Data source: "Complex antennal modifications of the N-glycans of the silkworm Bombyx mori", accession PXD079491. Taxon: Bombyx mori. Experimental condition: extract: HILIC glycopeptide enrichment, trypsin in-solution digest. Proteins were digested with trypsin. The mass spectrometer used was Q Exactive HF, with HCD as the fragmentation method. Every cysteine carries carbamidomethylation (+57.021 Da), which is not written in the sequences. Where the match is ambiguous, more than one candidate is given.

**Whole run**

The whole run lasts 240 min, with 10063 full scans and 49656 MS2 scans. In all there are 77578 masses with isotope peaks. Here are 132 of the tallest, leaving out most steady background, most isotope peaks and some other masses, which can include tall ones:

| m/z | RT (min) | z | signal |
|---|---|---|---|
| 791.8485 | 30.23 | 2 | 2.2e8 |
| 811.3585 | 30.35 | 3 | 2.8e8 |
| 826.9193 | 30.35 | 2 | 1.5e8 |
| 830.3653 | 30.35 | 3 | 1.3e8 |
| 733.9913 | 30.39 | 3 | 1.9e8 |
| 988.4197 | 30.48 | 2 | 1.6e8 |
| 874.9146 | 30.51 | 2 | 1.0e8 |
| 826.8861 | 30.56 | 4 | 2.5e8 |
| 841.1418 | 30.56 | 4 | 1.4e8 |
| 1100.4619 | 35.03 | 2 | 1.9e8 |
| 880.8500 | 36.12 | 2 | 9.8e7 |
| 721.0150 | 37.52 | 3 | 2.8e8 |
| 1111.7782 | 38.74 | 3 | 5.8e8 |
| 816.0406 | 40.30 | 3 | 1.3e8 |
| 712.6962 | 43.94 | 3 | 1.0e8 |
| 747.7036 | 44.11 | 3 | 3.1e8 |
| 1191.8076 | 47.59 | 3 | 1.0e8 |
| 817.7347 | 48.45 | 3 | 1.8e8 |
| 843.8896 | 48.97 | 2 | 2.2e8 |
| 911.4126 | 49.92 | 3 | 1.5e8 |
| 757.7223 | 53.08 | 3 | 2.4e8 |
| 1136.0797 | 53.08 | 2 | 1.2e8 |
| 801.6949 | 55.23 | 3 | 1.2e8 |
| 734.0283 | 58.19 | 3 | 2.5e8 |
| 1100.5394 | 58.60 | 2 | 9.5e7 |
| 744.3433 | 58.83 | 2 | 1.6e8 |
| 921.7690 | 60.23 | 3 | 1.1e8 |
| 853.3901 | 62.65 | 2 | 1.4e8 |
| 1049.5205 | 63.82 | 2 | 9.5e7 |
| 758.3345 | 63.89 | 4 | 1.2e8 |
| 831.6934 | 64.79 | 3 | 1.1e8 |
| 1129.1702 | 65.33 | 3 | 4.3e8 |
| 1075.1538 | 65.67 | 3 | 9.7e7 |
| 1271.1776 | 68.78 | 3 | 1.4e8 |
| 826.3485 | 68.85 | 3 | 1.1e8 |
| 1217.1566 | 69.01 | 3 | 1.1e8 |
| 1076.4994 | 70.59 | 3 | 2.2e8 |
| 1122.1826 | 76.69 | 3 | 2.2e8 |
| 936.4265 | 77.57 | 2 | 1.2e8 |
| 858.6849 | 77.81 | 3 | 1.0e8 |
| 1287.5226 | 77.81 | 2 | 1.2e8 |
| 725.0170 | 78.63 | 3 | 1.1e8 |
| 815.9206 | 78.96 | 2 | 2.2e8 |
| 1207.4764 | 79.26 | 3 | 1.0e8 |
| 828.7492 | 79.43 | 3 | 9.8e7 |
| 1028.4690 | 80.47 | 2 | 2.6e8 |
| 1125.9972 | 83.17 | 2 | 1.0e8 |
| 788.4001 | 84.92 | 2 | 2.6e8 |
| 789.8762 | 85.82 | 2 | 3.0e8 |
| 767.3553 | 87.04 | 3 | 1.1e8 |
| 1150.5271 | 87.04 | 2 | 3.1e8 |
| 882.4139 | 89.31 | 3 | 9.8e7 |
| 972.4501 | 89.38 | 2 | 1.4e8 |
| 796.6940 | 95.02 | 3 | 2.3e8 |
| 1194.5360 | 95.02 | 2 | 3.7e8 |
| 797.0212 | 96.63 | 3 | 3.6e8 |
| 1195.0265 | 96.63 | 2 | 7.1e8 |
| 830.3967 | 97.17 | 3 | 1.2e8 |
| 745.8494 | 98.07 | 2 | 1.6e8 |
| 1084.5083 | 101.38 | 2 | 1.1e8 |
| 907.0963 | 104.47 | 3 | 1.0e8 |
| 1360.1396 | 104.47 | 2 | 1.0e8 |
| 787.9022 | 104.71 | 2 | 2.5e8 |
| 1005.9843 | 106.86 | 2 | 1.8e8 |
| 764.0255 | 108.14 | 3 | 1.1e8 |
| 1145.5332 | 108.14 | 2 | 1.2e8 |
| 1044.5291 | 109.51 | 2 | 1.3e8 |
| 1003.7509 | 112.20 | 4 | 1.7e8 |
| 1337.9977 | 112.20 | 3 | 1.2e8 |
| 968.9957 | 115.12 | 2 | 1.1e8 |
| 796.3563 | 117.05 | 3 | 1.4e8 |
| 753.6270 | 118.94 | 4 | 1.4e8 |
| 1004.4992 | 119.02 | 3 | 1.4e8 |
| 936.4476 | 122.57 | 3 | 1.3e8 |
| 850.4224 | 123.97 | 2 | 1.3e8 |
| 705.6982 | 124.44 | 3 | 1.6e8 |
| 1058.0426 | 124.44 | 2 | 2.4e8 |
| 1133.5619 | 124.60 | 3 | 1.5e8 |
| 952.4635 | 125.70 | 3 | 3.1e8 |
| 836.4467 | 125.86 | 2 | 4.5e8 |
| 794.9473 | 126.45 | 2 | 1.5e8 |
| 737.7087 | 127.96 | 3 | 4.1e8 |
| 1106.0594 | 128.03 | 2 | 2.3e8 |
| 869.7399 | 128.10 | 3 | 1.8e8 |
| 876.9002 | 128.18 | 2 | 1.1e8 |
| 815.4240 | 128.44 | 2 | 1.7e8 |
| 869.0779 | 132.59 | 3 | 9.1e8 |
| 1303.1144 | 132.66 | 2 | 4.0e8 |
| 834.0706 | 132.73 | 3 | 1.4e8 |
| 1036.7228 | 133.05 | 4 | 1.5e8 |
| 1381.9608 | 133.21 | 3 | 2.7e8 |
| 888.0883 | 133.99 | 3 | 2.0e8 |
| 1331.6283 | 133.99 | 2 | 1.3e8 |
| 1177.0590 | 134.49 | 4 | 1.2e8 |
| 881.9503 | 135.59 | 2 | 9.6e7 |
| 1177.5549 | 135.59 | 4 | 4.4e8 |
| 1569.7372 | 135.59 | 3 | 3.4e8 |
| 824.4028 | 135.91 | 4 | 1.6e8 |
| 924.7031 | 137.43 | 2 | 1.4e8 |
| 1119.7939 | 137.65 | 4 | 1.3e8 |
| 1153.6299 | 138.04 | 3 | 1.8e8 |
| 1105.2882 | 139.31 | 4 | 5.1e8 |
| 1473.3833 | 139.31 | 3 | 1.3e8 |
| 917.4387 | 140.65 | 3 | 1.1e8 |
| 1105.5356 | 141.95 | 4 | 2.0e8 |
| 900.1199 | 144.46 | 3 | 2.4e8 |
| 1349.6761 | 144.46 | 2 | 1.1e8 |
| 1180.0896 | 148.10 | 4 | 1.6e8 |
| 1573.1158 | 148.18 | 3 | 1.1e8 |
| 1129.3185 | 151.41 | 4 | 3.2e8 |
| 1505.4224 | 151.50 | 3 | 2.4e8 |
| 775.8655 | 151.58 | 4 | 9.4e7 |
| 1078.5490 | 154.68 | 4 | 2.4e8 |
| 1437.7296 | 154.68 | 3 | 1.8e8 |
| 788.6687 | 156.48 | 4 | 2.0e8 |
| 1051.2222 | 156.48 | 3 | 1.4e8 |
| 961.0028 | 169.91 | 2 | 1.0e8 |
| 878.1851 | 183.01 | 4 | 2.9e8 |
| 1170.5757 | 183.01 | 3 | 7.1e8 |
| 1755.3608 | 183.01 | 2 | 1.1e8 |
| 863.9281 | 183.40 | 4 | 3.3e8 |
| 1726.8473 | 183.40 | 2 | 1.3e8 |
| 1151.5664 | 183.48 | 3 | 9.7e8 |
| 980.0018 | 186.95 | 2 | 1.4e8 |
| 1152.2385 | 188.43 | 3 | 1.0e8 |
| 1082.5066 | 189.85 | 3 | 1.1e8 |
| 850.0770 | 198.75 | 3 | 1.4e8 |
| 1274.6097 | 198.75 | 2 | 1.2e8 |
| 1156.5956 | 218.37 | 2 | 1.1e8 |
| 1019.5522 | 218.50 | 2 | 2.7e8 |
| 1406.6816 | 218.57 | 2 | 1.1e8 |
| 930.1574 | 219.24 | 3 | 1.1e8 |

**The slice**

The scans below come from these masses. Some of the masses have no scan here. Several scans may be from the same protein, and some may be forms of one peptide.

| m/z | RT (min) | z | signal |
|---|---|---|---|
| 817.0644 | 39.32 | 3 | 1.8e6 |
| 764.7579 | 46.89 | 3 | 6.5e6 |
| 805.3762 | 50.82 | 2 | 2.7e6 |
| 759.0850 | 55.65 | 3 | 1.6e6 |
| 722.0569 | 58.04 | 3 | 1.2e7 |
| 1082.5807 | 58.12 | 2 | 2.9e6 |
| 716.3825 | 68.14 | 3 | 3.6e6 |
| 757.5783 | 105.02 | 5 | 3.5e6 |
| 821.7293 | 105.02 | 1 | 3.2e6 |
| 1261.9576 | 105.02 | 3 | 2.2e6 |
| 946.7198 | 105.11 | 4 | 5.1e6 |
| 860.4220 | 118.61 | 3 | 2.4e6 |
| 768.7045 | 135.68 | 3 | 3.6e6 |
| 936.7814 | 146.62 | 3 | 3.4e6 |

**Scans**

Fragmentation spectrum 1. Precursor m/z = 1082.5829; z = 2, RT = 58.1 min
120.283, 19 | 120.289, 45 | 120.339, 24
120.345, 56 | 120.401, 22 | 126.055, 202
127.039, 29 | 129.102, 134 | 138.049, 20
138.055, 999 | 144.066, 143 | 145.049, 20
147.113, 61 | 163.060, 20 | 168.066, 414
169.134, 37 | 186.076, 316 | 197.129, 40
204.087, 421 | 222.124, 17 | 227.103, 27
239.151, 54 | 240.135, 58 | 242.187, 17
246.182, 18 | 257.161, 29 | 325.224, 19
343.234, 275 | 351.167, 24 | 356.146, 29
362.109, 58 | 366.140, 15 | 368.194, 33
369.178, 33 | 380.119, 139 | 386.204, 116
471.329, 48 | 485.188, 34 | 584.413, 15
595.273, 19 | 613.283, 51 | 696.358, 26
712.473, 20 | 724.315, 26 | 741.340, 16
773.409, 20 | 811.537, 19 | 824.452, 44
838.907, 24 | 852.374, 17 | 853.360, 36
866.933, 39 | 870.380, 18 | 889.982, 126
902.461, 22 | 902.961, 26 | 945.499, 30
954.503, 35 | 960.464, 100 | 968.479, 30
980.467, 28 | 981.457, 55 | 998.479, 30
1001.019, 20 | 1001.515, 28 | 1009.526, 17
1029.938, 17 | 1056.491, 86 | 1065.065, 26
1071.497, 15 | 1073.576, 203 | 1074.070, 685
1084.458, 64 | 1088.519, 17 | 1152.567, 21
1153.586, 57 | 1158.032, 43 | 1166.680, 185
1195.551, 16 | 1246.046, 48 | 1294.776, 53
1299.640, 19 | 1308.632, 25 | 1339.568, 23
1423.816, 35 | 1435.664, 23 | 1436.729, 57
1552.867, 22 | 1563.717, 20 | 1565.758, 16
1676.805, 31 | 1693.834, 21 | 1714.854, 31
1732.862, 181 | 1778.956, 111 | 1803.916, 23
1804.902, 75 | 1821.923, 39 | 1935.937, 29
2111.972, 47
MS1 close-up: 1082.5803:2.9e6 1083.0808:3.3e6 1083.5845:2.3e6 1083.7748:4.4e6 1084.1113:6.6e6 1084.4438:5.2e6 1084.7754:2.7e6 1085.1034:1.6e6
Candidates: {"QKEPEEEKPEEVQLKPVK": "99%"}
Marked peaks: 1074.070 [parent-NH3(2+)]; 343.234 [y(3)]; 1073.576 [parent-H2O(2+)]; 1166.680 [y(10)]; 129.102 [y(1)-H2O]; 889.982 [y(15)(2+)]; 386.204 [b(3)]; 1778.956 [y(15)]; 1804.902 [b(15)-NH3]; 147.113 [y(1)]; 240.135 [b(2)-NH3]; 981.457 [b(8)-NH3]; 239.151 [b(2)-H2O]; 1294.776 [y(11)]; 613.283 [int(PEEEK)]; 471.329 [y(4)]; 1821.923 [b(15)]; 853.360 [b(7)-NH3]; 1423.816 [y(12)]; 954.503 [y(16)(2+)]; 485.188 [int(EPEE)]; 369.178 [b(3)-NH3]; 368.194 [b(3)-H2O]; 1676.805 [b(14)-NH3]; 945.499 [y(16)-H2O(2+)]; 998.479 [b(8)]; 257.161 [b(2)]; 356.146 [int(EPE)]; 980.467 [b(8)-H2O]; 1001.515 [b(17)-NH3(2+)+i]; 902.961 [b(15)-NH3(2+)]; 696.358 [int(PEEVQL)]; 724.315 [b(6)-NH3]; 838.907 [b(14)-NH3(2+)]; 1803.916 [b(15)-H2O]; 1435.664 [b(12)-NH3]; 902.461 [b(15)-H2O(2+)]; 1552.867 [y(13)]; 1693.834 [b(14)]; 1001.019 [b(17)-NH3(2+)]; 712.473 [y(6)]; 1563.717 [b(13)-NH3]; 595.273 [b(5)-NH3]; 325.224 [y(3)-H2O]; 811.537 [y(7)]; 870.380 [b(7)]; 246.182 [y(2)]; 852.374 [b(7)-H2O]; 1009.526 [b(17)(2+)]; 741.340 [b(6)]; 584.413 [y(5)]

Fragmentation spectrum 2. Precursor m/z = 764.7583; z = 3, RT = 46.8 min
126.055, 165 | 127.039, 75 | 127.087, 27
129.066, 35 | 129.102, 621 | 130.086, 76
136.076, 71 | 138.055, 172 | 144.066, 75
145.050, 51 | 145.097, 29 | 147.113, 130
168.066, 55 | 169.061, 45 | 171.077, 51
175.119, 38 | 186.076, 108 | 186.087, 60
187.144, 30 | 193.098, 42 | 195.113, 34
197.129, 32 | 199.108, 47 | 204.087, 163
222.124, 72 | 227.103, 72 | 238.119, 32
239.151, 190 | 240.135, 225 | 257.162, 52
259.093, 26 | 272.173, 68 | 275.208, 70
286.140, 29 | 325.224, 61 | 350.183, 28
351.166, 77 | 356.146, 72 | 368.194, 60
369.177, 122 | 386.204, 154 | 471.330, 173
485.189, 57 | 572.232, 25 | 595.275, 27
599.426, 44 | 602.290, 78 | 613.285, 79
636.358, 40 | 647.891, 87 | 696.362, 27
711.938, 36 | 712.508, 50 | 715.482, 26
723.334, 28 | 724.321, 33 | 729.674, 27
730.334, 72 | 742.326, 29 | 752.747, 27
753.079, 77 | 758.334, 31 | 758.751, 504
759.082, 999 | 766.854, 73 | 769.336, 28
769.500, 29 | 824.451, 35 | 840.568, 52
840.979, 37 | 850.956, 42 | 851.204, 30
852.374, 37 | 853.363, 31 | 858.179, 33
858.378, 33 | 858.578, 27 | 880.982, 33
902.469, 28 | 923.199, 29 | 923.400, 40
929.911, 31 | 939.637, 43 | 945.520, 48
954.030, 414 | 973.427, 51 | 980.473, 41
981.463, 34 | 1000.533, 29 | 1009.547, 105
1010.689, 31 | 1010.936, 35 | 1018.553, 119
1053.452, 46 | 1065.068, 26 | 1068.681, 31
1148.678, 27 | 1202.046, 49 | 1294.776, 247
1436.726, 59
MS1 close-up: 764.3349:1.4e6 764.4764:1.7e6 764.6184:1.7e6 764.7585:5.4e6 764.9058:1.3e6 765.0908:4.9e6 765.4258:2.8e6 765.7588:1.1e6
Against scan 1, this peptide measures about 128.10 Da heavier. The peaks in common include that scan's b(2), b(3) and y(1). Shifted by that mass: scan 1's y(3) to 471.330 (y(4) here), y(4) to 599.426 (y(5) here), y(5) to 712.508 (y(6) here), y(6) to 840.568 (y(7) here), y(7) to 939.637 (y(8) here).
Candidates: {"QKEPEEEKPEEVQLKPVKK": "99%"}
Marked peaks: 759.082 [parent-NH3(3+)]; 129.102 [y(1)-H2O]; 758.751 [parent-H2O(3+)]; 954.030 [y(16)(2+)]; 1294.776 [y(11)]; 240.135 [b(2)-NH3]; 239.151 [b(2)-H2O]; 471.330 [y(4)]; 386.204 [b(3)]; 147.113 [y(1)]; 369.177 [b(3)-NH3]; 1018.553 [y(17)(2+)]; 1009.547 [y(17)-H2O(2+)]; 647.891 [y(11)(2+)]; 613.285 [int(PEEEK)]; 130.086 [y(1)-NH3]; 227.103 [int(EP)]; 356.146 [int(EPE)]; 275.208 [y(2)]; 325.224 [int(KPV)]; 368.194 [b(3)-H2O]; 485.189 [int(EPEE)]; 840.568 [y(7)]; 257.162 [b(2)]; 712.508 [y(6)]; 945.520 [y(16)-NH3(2+)]; 199.108 [int(EP-CO)]; 599.426 [y(5)]; 939.637 [y(8)]; 980.473 [b(8)-H2O]; 636.358 [y(16)(3+)]; 852.374 [b(7)-H2O]; 840.979 [y(14)(2+)]; 711.938 [y(12)(2+)]; 981.463 [b(8)-NH3]; 724.321 [b(6)-NH3]; 197.129 [int(PV)]; 853.363 [b(7)-NH3]; 1068.681 [y(9)]; 902.469 [b(15)-H2O(2+)]; 723.334 [b(6)-H2O]; 696.362 [int(PEEVQL)]; 595.275 [b(5)-NH3]; 259.093 [int(EE)]; 1065.068 [b(18)-NH3(2+)]

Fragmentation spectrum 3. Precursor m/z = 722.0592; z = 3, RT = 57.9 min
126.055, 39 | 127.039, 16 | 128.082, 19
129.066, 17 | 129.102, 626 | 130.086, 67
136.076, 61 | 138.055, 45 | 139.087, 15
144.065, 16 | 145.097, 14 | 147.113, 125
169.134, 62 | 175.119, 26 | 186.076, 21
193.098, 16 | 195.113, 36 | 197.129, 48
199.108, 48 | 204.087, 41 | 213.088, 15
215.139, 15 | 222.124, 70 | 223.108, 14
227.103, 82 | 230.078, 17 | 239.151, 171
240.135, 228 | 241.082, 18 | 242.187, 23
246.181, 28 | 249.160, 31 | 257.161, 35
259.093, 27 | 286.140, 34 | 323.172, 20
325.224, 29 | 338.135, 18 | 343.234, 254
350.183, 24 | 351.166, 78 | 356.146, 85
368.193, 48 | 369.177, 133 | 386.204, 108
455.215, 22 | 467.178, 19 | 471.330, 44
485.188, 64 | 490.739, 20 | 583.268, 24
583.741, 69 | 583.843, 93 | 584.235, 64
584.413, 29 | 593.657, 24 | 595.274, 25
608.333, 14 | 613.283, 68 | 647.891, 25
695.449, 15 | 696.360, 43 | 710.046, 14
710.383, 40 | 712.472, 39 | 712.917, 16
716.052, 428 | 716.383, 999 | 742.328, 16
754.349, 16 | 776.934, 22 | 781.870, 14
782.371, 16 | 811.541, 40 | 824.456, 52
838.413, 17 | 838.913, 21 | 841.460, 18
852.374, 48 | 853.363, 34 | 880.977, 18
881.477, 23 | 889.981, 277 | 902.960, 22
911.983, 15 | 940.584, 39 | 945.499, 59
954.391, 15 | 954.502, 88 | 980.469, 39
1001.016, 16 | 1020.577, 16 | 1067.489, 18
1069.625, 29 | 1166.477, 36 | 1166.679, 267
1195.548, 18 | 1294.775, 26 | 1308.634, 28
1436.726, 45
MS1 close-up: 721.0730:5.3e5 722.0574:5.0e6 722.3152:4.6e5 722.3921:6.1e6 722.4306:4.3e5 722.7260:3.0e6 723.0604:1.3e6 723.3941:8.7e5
The same neutral mass as scan 1, at another charge and at about the same time. The peaks in common include that scan's y(4), y(5), y(6), y(7), y(10), y(11), y(15)(2+) and y(16)(2+).
Candidates: {"QKEPEEEKPEEVQLKPVK": "99%"}
Marked peaks: 716.383 [parent-NH3(3+)]; 129.102 [y(1)-H2O]; 716.052 [parent-H2O(3+)]; 889.981 [y(15)(2+)]; 1166.679 [y(10)]; 343.234 [y(3)]; 240.135 [b(2)-NH3]; 239.151 [b(2)-H2O]; 369.177 [b(3)-NH3]; 147.113 [y(1)]; 386.204 [b(3)]; 583.843 [y(10)(2+)]; 954.502 [y(16)(2+)]; 356.146 [int(EPE)]; 227.103 [int(EP)]; 613.283 [int(PEEEK)]; 130.086 [y(1)-NH3]; 485.188 [int(EPEE)]; 169.134 [int(PV-CO)]; 945.499 [y(16)-H2O(2+)]; 197.129 [int(PV)]; 852.374 [b(7)-H2O]; 199.108 [int(EP-CO)]; 368.193 [b(3)-H2O]; 471.330 [y(4)]; 696.360 [int(PEEVQL)]; 811.541 [y(7)]; 940.584 [y(8)]; 712.472 [y(6)]; 980.469 [b(8)-H2O]; 257.161 [b(2)]; 853.363 [b(7)-NH3]; 1069.625 [y(9)]; 584.413 [y(5)]; 325.224 [y(3)-H2O]; 246.181 [y(2)]; 259.093 [int(EE)]; 1294.775 [y(11)]; 647.891 [y(11)(2+)]; 595.274 [b(5)-NH3]; 593.657 [y(15)(3+)]; 242.187 [int(LK)]; 881.477 [y(15)-H2O(2+)+i]; 902.960 [b(15)-NH3(2+)]; 776.934 [y(13)(2+)]; 455.215 [int(PEEV)]; 838.913 [b(14)-NH3(2+)]; 490.739 [b(8)-H2O(2+)]; 241.082 [int(EE-H2O)]; 338.135 [int(EPE-H2O)]; 841.460 [y(14)(2+)]; 880.977 [y(15)-H2O(2+)]; 838.413 [b(14)-H2O(2+)]; 1001.016 [b(17)-NH3(2+)]; 782.371 [b(13)-H2O(2+)+i]; 695.449 [y(6)-NH3]; 781.870 [b(13)-H2O(2+)]

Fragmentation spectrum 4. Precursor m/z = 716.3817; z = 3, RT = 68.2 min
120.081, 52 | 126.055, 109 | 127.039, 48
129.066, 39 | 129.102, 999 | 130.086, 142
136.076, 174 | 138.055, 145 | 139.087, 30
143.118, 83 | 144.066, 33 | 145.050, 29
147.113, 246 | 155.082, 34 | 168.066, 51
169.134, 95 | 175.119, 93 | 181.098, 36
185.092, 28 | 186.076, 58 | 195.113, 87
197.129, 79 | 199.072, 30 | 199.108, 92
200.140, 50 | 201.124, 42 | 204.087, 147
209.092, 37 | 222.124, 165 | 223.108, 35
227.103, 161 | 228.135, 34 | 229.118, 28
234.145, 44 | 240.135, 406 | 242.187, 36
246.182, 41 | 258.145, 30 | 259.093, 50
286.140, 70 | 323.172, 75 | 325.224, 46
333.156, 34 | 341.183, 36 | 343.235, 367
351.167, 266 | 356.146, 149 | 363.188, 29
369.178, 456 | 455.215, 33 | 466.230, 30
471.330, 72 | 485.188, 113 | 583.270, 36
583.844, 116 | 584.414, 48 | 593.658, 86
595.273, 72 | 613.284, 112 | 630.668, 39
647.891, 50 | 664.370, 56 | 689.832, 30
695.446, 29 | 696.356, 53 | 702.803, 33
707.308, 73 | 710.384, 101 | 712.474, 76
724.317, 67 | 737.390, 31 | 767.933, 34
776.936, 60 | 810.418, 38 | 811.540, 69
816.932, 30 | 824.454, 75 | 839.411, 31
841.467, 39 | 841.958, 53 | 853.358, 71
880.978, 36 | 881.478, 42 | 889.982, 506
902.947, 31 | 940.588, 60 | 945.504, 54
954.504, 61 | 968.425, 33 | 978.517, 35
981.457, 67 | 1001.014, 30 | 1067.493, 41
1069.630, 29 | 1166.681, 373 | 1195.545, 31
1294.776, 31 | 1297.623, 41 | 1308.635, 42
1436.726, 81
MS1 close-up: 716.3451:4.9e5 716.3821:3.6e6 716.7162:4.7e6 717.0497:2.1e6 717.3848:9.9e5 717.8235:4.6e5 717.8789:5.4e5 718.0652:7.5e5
Against scan 1, this peptide measures about 17.03 Da lighter. The peaks in common include scan 1's y(4), y(5), y(6), y(7), y(10), y(11), y(15)(2+) and y(16)(2+). Moved by the same mass: that scan's b(2) to 240.135, b(3) to 369.178, b(6) to 724.317, b(7) to 853.358, b(8) to 981.457.
Candidates: {"[Gln->pyro-Glu]-QKEPEEEKPEEVQLKPVK": "99%"}
Marked peaks: 129.102 [y(1)-H2O]; 889.982 [y(15)(2+)]; 369.178 [b(3)]; 240.135 [b(2)]; 1166.681 [y(10)]; 343.235 [y(3)]; 351.167 [b(3)-H2O]; 147.113 [y(1)]; 222.124 [b(2)-H2O]; 227.103 [int(EP)]; 356.146 [int(EPE)]; 130.086 [y(1)-NH3]; 583.844 [y(10)(2+)]; 485.188 [int(EPEE)]; 613.284 [int(PEEEK)]; 710.384 [parent-H2O(3+)]; 169.134 [int(PV-CO)]; 199.108 [int(EP-CO)]; 593.658 [y(15)(3+)]; 197.129 [int(PV)]; 712.474 [y(6)]; 595.273 [b(5)]; 471.330 [y(4)]; 853.358 [b(7)]; 811.540 [y(7)]; 981.457 [b(8)]; 724.317 [b(6)]; 954.504 [y(16)(2+)]; 776.936 [y(13)(2+)]; 940.588 [y(8)]; 945.504 [y(16)-H2O(2+)]; 696.356 [int(PEEVQL)]; 647.891 [y(11)(2+)]; 200.140 [int(VQ-CO)]; 259.093 [int(EE)]; 584.414 [y(5)]; 325.224 [y(3)-H2O]; 881.478 [y(15)-H2O(2+)+i]; 201.124 [int(EV-CO)]; 246.182 [y(2)]; 209.092 [int(EP-H2O)]; 583.270 [int(PEEVQ)]; 341.183 [a(3)]; 880.978 [y(15)-H2O(2+)]; 242.187 [int(LK)]; 223.108 [b(2)-NH3]; 228.135 [int(VQ)]; 767.933 [y(13)-H2O(2+)]; 455.215 [int(PEEV)]; 902.947 [b(15)(2+)]; 1294.776 [y(11)]; 258.145 [int(KE)]; 466.230 [b(4)]; 1001.014 [b(17)(2+)]; 695.446 [y(6)-NH3]; 1069.630 [y(9)]; 185.092 [b(3)(2+)]; 229.118 [int(EV)]

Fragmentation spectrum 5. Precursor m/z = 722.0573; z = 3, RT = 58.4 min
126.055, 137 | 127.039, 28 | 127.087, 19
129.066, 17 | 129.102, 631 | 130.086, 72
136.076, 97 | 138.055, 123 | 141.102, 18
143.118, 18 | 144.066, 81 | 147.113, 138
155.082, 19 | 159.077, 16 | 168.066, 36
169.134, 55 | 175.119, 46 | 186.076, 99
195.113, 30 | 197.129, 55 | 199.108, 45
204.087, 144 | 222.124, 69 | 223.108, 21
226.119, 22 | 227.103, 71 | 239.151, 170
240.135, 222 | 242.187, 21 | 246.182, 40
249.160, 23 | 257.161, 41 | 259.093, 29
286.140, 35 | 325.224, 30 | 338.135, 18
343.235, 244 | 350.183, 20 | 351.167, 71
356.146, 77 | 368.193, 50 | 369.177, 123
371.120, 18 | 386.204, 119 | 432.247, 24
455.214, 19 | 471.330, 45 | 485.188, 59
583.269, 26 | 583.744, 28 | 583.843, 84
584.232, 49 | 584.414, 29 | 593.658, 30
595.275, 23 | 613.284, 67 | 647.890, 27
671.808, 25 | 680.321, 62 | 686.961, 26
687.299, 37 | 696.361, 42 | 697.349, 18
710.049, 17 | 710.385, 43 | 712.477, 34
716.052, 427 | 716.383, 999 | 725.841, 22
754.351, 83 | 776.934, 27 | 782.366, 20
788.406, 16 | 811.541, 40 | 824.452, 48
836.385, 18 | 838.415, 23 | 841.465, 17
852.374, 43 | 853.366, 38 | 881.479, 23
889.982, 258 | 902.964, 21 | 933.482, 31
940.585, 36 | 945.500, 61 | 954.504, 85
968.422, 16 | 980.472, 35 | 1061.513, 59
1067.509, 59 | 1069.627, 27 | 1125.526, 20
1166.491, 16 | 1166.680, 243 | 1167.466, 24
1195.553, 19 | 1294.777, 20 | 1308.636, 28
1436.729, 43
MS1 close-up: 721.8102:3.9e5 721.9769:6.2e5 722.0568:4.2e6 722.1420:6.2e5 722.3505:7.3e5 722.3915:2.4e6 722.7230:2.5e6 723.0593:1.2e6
The same neutral mass as scan 1, in a different charge state and at about the same time. The peaks in common include that scan's y(4), y(5), y(6), y(7), y(10), y(11), y(15)(2+) and y(16)(2+).
Candidates: {"QKEPEEEKPEEVQLKPVK": "99%"}
Marked peaks: 716.383 [parent-NH3(3+)]; 129.102 [y(1)-H2O]; 716.052 [parent-H2O(3+)]; 889.982 [y(15)(2+)]; 343.235 [y(3)]; 1166.680 [y(10)]; 240.135 [b(2)-NH3]; 239.151 [b(2)-H2O]; 147.113 [y(1)]; 369.177 [b(3)-NH3]; 386.204 [b(3)]; 954.504 [y(16)(2+)]; 583.843 [y(10)(2+)]; 356.146 [int(EPE)]; 130.086 [y(1)-NH3]; 227.103 [int(EP)]; 613.284 [int(PEEEK)]; 945.500 [y(16)-H2O(2+)]; 485.188 [int(EPEE)]; 169.134 [int(PV-CO)]; 197.129 [int(PV)]; 368.193 [b(3)-H2O]; 199.108 [int(EP-CO)]; 471.330 [y(4)]; 852.374 [b(7)-H2O]; 696.361 [int(PEEVQL)]; 257.161 [b(2)]; 811.541 [y(7)]; 246.182 [y(2)]; 853.366 [b(7)-NH3]; 940.585 [y(8)]; 980.472 [b(8)-H2O]; 712.477 [y(6)]; 593.658 [y(15)(3+)]; 325.224 [y(3)-H2O]; 259.093 [int(EE)]; 584.414 [y(5)]; 776.934 [y(13)(2+)]; 1069.627 [y(9)]; 647.890 [y(11)(2+)]; 583.269 [int(PEEVQ)]; 595.275 [b(5)-NH3]; 838.415 [b(14)-H2O(2+)]; 242.187 [int(LK)]; 1294.777 [y(11)]; 782.366 [b(13)-NH3(2+)]; 455.214 [int(PEEV)]; 338.135 [int(EPE-H2O)]

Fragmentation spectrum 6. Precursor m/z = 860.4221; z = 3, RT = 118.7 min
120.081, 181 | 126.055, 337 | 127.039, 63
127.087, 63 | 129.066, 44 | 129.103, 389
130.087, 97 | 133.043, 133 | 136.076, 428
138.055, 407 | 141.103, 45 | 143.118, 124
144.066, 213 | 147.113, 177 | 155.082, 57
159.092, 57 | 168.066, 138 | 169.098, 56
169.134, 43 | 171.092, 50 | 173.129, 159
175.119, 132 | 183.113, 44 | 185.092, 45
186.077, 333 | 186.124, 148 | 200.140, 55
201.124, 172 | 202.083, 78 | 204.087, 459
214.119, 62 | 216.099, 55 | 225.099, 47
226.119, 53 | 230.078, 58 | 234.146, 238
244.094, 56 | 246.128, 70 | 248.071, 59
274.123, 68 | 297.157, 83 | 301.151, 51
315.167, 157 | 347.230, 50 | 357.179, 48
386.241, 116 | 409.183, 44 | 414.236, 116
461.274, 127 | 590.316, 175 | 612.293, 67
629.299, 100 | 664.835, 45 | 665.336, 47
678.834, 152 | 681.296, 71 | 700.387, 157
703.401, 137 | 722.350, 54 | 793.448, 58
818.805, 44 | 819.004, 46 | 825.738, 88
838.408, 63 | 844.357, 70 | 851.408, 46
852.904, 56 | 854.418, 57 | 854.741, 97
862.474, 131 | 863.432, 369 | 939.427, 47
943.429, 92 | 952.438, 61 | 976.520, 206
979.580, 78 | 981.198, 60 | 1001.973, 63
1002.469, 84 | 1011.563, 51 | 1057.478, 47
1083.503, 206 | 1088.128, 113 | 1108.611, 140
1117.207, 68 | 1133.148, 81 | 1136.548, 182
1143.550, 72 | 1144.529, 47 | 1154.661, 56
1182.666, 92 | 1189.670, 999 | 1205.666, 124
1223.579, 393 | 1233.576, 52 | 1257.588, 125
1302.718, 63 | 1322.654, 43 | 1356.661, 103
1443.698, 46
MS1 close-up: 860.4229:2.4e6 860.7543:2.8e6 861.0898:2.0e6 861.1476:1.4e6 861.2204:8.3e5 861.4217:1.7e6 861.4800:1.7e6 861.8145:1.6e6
Candidates: {"LSNVYVSHNENVSCLCIENISK": "99%"}
Marked peaks: 136.076 [imm(Y)]; 1223.579 [y(10)]; 129.103 [y(1)-H2O]; 863.432 [y(7)]; 234.146 [y(2)]; 976.520 [y(8)]; 1083.503 [y(18)(2+)]; 1136.548 [y(9)]; 147.113 [y(1)]; 590.316 [y(5)]; 201.124 [b(2)]; 173.129 [a(2)]; 315.167 [b(3)]; 678.834 [b(12)(2+)]; 703.401 [y(6)]; 133.043 [imm(C(cam))]; 461.274 [y(4)]; 1257.588 [b(11)]; 386.241 [a(4)]; 414.236 [b(4)]; 1356.661 [b(12)]; 629.299 [b(11)(2+)]; 854.741 [parent-NH3(3+)]; 130.087 [y(1)-NH3]; 943.429 [y(16)-H2O(2+)]; 1002.469 [y(17)(2+)+i]; 297.157 [b(3)-H2O]; 1143.550 [b(10)]; 612.293 [y(10)(2+)]; 1001.973 [y(17)(2+)]; 952.438 [y(16)(2+)]; 854.418 [parent-H2O(3+)]; 722.350 [b(13)(2+)]; 1233.576 [y(21)(2+)]; 301.151 [int(SNV)]; 347.230 [y(3)]; 357.179 [int(IEN)]; 1443.698 [b(13)]; 183.113 [b(2)-H2O]; 1322.654 [y(11)]

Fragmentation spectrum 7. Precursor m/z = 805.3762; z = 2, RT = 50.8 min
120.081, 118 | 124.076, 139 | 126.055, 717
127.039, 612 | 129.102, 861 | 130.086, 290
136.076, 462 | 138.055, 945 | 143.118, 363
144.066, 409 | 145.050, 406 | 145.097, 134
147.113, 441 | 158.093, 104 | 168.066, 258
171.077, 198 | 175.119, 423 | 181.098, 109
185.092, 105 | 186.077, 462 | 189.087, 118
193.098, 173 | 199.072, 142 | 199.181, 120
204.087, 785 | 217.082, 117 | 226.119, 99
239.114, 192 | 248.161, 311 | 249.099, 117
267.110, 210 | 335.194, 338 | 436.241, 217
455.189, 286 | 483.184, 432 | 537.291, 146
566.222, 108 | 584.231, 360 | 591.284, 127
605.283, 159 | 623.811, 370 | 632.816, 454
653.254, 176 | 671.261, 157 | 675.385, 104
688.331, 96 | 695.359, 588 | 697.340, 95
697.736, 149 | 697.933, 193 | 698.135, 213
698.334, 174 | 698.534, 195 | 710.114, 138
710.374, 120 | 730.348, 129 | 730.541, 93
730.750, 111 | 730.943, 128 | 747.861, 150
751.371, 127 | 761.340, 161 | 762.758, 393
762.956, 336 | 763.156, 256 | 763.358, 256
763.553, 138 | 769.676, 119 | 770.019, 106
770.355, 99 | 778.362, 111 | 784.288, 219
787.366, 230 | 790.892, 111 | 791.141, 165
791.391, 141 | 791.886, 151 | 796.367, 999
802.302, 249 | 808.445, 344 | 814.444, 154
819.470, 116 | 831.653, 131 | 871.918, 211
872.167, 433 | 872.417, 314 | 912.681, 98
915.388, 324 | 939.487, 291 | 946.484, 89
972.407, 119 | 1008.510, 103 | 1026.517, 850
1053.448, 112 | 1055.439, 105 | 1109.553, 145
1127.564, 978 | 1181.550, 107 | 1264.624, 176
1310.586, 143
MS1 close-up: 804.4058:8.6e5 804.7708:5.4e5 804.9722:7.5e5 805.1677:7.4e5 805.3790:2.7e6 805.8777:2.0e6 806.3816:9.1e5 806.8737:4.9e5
Candidates: {"DTEHTSMIGTTTSTK": "99%"}
Marked peaks: 796.367 [parent-H2O(2+)]; 1127.564 [y(11)]; 129.102 [y(1)-H2O]; 1026.517 [y(10)]; 695.359 [y(7)]; 632.816 [y(12)(2+)]; 147.113 [y(1)]; 483.184 [b(4)]; 623.811 [y(12)-H2O(2+)]; 584.231 [b(5)]; 808.445 [y(8)]; 335.194 [y(3)]; 915.388 [b(8)]; 248.161 [y(2)]; 939.487 [y(9)]; 130.086 [y(1)-NH3]; 455.189 [a(4)]; 802.302 [b(7)]; 784.288 [b(7)-H2O]; 436.241 [y(4)]; 653.254 [b(6)-H2O]; 1264.624 [y(12)]; 671.261 [b(6)]; 747.861 [y(14)(2+)]; 537.291 [y(5)]; 1109.553 [y(11)-H2O]; 199.072 [b(2)-H2O]; 972.407 [b(9)]; 189.087 [a(2)]; 217.082 [b(2)]; 566.222 [b(5)-H2O]; 1008.510 [y(10)-H2O]; 688.331 [y(13)-H2O(2+)]; 697.340 [y(13)(2+)]

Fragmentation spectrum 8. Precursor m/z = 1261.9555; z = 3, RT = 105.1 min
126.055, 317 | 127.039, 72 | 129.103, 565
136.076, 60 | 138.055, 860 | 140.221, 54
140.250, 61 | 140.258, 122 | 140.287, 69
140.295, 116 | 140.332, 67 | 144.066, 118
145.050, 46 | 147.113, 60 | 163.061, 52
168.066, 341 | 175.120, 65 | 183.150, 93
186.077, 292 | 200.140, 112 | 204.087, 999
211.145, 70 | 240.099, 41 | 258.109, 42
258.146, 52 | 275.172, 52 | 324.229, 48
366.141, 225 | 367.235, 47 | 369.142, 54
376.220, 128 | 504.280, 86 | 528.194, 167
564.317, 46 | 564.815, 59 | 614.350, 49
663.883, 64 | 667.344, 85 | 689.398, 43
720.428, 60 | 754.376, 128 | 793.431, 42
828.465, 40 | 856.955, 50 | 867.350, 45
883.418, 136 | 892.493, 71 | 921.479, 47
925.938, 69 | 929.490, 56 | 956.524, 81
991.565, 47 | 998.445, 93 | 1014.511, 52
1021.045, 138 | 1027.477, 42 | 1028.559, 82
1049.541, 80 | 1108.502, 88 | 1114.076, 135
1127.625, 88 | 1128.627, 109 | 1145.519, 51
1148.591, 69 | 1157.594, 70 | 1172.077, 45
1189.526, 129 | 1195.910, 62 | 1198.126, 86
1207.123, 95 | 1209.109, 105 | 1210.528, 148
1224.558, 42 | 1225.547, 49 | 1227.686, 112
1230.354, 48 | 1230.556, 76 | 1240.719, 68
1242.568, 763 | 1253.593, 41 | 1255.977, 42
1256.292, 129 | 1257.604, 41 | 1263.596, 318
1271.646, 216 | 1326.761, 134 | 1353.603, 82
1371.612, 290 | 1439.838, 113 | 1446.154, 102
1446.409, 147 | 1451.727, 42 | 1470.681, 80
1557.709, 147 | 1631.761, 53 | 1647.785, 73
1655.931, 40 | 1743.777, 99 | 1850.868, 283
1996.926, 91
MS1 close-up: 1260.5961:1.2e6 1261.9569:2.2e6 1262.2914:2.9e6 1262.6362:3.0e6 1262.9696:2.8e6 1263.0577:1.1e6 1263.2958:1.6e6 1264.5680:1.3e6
Candidates: {"AKPILTTHEHVVLSEQQEGESVEPFDESYQTQK": "99%"}
Marked peaks: 1242.568 [y(10)]; 129.103 [y(1)-H2O]; 1371.612 [y(11)]; 1271.646 [b(23)(2+)]; 1557.709 [y(13)]; 1021.045 [b(18)(2+)]; 883.418 [y(7)]; 1114.076 [b(20)(2+)]; 1326.761 [b(12)]; 1256.292 [parent-NH3(3+)]; 754.376 [y(6)]; 376.220 [y(3)]; 1439.838 [b(13)]; 200.140 [b(2)]; 1227.686 [b(11)]; 1128.627 [b(10)]; 1743.777 [y(15)]; 1207.123 [b(22)(2+)]; 998.445 [y(8)]; 1198.126 [b(22)-H2O(2+)]; 504.280 [y(4)]; 667.344 [y(5)]; 1353.603 [y(11)-H2O]; 956.524 [b(17)(2+)]; 1470.681 [y(12)]; 892.493 [b(16)(2+)]; 1157.594 [b(21)(2+)]; 1148.591 [b(21)-H2O(2+)]; 663.883 [b(12)(2+)]; 136.076 [imm(Y)]; 147.113 [y(1)]; 720.428 [b(13)(2+)]; 564.815 [b(10)(2+)]; 258.146 [y(2)-NH3]; 275.172 [y(2)]; 1145.519 [y(9)]; 1225.547 [y(10)-NH3]; 614.350 [b(11)(2+)]; 324.229 [int(PIL)]; 991.565 [b(9)]; 1224.558 [y(10)-H2O]; 828.465 [b(15)(2+)]; 1655.931 [b(15)]

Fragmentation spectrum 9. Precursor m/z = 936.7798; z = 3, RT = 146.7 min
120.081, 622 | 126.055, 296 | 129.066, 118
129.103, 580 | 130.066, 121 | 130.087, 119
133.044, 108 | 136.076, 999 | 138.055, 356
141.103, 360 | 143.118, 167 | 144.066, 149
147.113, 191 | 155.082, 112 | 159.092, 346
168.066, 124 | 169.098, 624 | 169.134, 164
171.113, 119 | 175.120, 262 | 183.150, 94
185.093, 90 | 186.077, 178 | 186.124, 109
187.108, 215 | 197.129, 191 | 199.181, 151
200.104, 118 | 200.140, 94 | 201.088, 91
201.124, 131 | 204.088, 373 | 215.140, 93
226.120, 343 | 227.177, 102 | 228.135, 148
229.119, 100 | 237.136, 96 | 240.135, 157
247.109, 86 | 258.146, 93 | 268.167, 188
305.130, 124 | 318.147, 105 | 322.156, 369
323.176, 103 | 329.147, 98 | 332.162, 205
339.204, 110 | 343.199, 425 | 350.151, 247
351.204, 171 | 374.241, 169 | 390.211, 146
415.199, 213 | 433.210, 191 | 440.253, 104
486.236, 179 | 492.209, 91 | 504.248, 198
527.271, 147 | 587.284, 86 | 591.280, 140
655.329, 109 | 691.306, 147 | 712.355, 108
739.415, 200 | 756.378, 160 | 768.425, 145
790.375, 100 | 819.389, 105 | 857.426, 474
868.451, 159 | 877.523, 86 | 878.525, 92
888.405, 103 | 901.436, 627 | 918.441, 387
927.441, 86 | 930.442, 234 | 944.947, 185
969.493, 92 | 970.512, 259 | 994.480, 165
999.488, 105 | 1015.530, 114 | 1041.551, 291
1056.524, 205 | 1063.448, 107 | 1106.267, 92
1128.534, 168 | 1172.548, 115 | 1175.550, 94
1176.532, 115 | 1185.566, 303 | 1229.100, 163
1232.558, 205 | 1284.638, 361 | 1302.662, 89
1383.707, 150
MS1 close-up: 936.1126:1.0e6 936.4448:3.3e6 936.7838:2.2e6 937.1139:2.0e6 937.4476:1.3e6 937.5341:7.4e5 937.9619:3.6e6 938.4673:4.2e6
Candidates: {"WYLNNQVLEDNDNFAITTQHGASR selected as M+2": "98%"}
Marked peaks: 136.076 [imm(Y)]; 120.081 [imm(F)]; 857.426 [y(8)]; 322.156 [a(2)]; 159.092 [imm(W)]; 1041.551 [y(10)]; 175.120 [y(1)]; 970.512 [y(9)]; 350.151 [b(2)]; 930.442 [parent-NH3(3+)]; 944.947 [y(17)(2+)]; 994.480 [y(18)(2+)]; 1229.100 [y(22)(2+)]; 756.378 [y(7)]; 527.271 [y(5)]; 390.211 [y(4)]; 1172.548 [y(21)(2+)]; 655.329 [y(6)]; 819.389 [b(6)]; 888.405 [y(16)(2+)]; 1302.662 [y(12)]

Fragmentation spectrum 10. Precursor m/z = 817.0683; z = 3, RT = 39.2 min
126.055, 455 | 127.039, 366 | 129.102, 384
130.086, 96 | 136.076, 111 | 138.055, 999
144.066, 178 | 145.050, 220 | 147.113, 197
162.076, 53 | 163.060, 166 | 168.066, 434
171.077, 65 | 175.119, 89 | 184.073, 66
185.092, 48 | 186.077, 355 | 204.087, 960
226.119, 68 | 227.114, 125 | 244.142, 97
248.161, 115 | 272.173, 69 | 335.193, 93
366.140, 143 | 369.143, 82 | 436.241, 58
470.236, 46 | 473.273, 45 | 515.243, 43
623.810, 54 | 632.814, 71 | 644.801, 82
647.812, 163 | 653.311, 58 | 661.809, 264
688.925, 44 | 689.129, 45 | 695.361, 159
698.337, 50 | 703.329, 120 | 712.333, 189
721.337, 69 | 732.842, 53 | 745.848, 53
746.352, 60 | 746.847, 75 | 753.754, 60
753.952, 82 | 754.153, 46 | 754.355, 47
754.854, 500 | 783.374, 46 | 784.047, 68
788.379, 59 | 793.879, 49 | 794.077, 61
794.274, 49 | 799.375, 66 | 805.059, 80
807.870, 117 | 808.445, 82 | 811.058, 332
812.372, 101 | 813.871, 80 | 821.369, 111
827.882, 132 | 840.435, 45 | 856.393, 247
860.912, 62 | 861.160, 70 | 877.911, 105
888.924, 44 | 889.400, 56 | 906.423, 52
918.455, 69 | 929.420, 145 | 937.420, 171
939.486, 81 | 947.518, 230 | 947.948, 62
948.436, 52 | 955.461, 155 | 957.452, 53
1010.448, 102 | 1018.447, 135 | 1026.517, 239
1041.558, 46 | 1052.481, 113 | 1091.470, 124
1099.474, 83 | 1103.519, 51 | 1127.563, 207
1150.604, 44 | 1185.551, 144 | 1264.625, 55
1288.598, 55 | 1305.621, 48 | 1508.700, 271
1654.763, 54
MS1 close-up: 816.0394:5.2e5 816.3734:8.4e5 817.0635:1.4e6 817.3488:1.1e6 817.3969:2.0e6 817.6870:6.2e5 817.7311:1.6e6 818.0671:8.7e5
Compared with scan 7, the neutral mass is about 839.45 Da heavier. Shared peaks include that scan's y(4), y(7), y(8), y(9), y(10), y(11), y(12) and y(12)(2+).
Candidates: {"SRPEQNKDTEHTSMIGTTTSTK": "99%"}
Marked peaks: 129.102 [y(1)-H2O]; 811.058 [parent-H2O(3+)]; 661.809 [b(11)(2+)]; 1026.517 [y(10)]; 1127.563 [y(11)]; 147.113 [y(1)]; 712.333 [b(6)]; 695.361 [y(7)]; 955.461 [b(8)]; 1185.551 [b(10)]; 227.114 [b(2)-NH3]; 703.329 [b(12)-H2O(2+)]; 248.161 [y(2)]; 821.369 [b(14)(2+)]; 877.911 [b(15)(2+)]; 812.372 [b(14)-H2O(2+)]; 244.142 [b(2)]; 130.086 [y(1)-NH3]; 335.193 [y(3)]; 808.445 [y(8)]; 939.486 [y(9)]; 746.847 [b(13)-H2O(2+)]; 632.814 [y(12)(2+)]; 860.912 [y(16)-NH3(2+)]; 947.948 [b(17)-H2O(2+)]; 436.241 [y(4)]; 1264.625 [y(12)]; 623.810 [y(12)-H2O(2+)]; 948.436 [b(17)-NH3(2+)]; 906.423 [b(16)(2+)]; 1103.519 [y(20)(2+)]; 470.236 [b(4)]; 840.435 [b(7)]

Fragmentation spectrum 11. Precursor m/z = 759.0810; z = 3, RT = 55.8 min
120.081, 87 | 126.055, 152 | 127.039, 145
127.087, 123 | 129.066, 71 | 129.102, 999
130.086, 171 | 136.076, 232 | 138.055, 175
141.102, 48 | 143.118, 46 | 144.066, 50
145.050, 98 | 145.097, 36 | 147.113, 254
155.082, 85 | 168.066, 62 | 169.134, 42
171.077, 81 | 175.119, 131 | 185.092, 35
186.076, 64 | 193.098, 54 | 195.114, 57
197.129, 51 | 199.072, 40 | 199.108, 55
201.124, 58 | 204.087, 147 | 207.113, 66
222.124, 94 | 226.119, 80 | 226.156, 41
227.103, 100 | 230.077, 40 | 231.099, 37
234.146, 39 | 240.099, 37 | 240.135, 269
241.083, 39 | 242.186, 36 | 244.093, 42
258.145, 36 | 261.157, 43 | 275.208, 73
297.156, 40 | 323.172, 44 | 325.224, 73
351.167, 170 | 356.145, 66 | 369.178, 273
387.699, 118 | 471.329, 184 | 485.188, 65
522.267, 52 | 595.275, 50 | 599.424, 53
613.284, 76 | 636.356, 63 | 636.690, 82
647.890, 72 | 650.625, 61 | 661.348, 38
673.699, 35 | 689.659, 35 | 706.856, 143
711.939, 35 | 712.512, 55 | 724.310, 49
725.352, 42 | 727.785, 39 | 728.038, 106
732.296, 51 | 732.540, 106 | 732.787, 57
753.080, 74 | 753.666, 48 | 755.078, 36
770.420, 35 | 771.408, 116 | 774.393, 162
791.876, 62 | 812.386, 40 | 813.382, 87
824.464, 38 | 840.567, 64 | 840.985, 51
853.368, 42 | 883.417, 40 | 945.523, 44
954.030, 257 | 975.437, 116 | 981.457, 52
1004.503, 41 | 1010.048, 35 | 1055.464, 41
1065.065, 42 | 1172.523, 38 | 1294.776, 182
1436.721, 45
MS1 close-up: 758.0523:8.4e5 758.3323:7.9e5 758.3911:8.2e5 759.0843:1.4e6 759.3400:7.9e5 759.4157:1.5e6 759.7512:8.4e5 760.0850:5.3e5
Compared with scan 2, the neutral mass is about 17.03 Da lighter. Shared peaks include scan 2's y(6), y(7), y(11), y(11)(2+), y(12)(2+), y(14)(2+), y(16)(2+) and y(16)(3+). Moved by the same mass: that scan's b(2) to 240.135, b(3) to 369.178.
Candidates: {"[Gln->pyro-Glu]-QKEPEEEKPEEVQLKPVKK": "99%"}
Marked peaks: 129.102 [y(1)-H2O]; 369.178 [b(3)]; 240.135 [b(2)]; 954.030 [y(16)(2+)]; 147.113 [y(1)]; 471.329 [y(4)]; 1294.776 [y(11)]; 130.086 [y(1)-NH3]; 351.167 [b(3)-H2O]; 222.124 [b(2)-H2O]; 636.690 [y(16)(3+)+i]; 613.284 [int(PEEEK)]; 753.080 [parent-H2O(3+)]; 325.224 [int(KPV)]; 275.208 [y(2)]; 647.890 [y(11)(2+)]; 356.145 [int(EPE)]; 485.188 [int(EPEE)]; 840.567 [y(7)]; 636.356 [y(16)(3+)]; 712.512 [y(6)]; 599.424 [y(5)]; 981.457 [b(8)]; 840.985 [y(14)(2+)]; 595.275 [b(5)]; 724.310 [b(6)]; 945.523 [y(16)-NH3(2+)]; 1065.065 [b(18)(2+)]; 853.368 [b(7)]; 1010.048 [y(17)-NH3(2+)]; 711.939 [y(12)(2+)]; 185.092 [b(3)(2+)]

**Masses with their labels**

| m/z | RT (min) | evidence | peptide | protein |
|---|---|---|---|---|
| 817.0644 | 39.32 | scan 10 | SRPEQNKDTEHTSMIGTTTSTK | Bmtitin1 |
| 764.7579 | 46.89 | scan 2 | QKEPEEEKPEEVQLKPVKK | Bmtitin1 |
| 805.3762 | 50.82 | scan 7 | DTEHTSMIGTTTSTK | Bmtitin1 |
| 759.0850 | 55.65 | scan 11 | [Gln->pyro-Glu]-QKEPEEEKPEEVQLKPVKK | Bmtitin1 |
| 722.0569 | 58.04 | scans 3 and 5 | QKEPEEEKPEEVQLKPVK | Bmtitin1 |
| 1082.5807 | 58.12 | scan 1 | QKEPEEEKPEEVQLKPVK | Bmtitin1 |
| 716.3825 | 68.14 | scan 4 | [Gln->pyro-Glu]-QKEPEEEKPEEVQLKPVK | Bmtitin1 |
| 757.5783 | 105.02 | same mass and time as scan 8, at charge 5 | AKPILTTHEHVVLSEQQEGESVEPFDESYQTQK | Bmtitin1 |
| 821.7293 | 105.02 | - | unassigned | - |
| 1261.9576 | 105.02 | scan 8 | AKPILTTHEHVVLSEQQEGESVEPFDESYQTQK | Bmtitin1 |
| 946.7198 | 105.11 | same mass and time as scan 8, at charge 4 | AKPILTTHEHVVLSEQQEGESVEPFDESYQTQK | Bmtitin1 |
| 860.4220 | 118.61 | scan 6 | LSNVYVSHNENVSCLCIENISK | Bmtitin1 |
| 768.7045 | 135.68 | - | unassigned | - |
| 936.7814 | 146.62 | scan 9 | WYLNNQVLEDNDNFAITTQHGASR selected as M+2 | Bmtitin1 |

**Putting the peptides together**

- Scans 1, 2, 3, 4, 5, 6, 7, 8, 9, 10 and 11: 7 peptides of Titin-like protein (Bmtitin1, Q8T102). These scans cover residues 44-65, 659-677, 978-1001, 1095-1116 and 1392-1424 of its 3239 residues.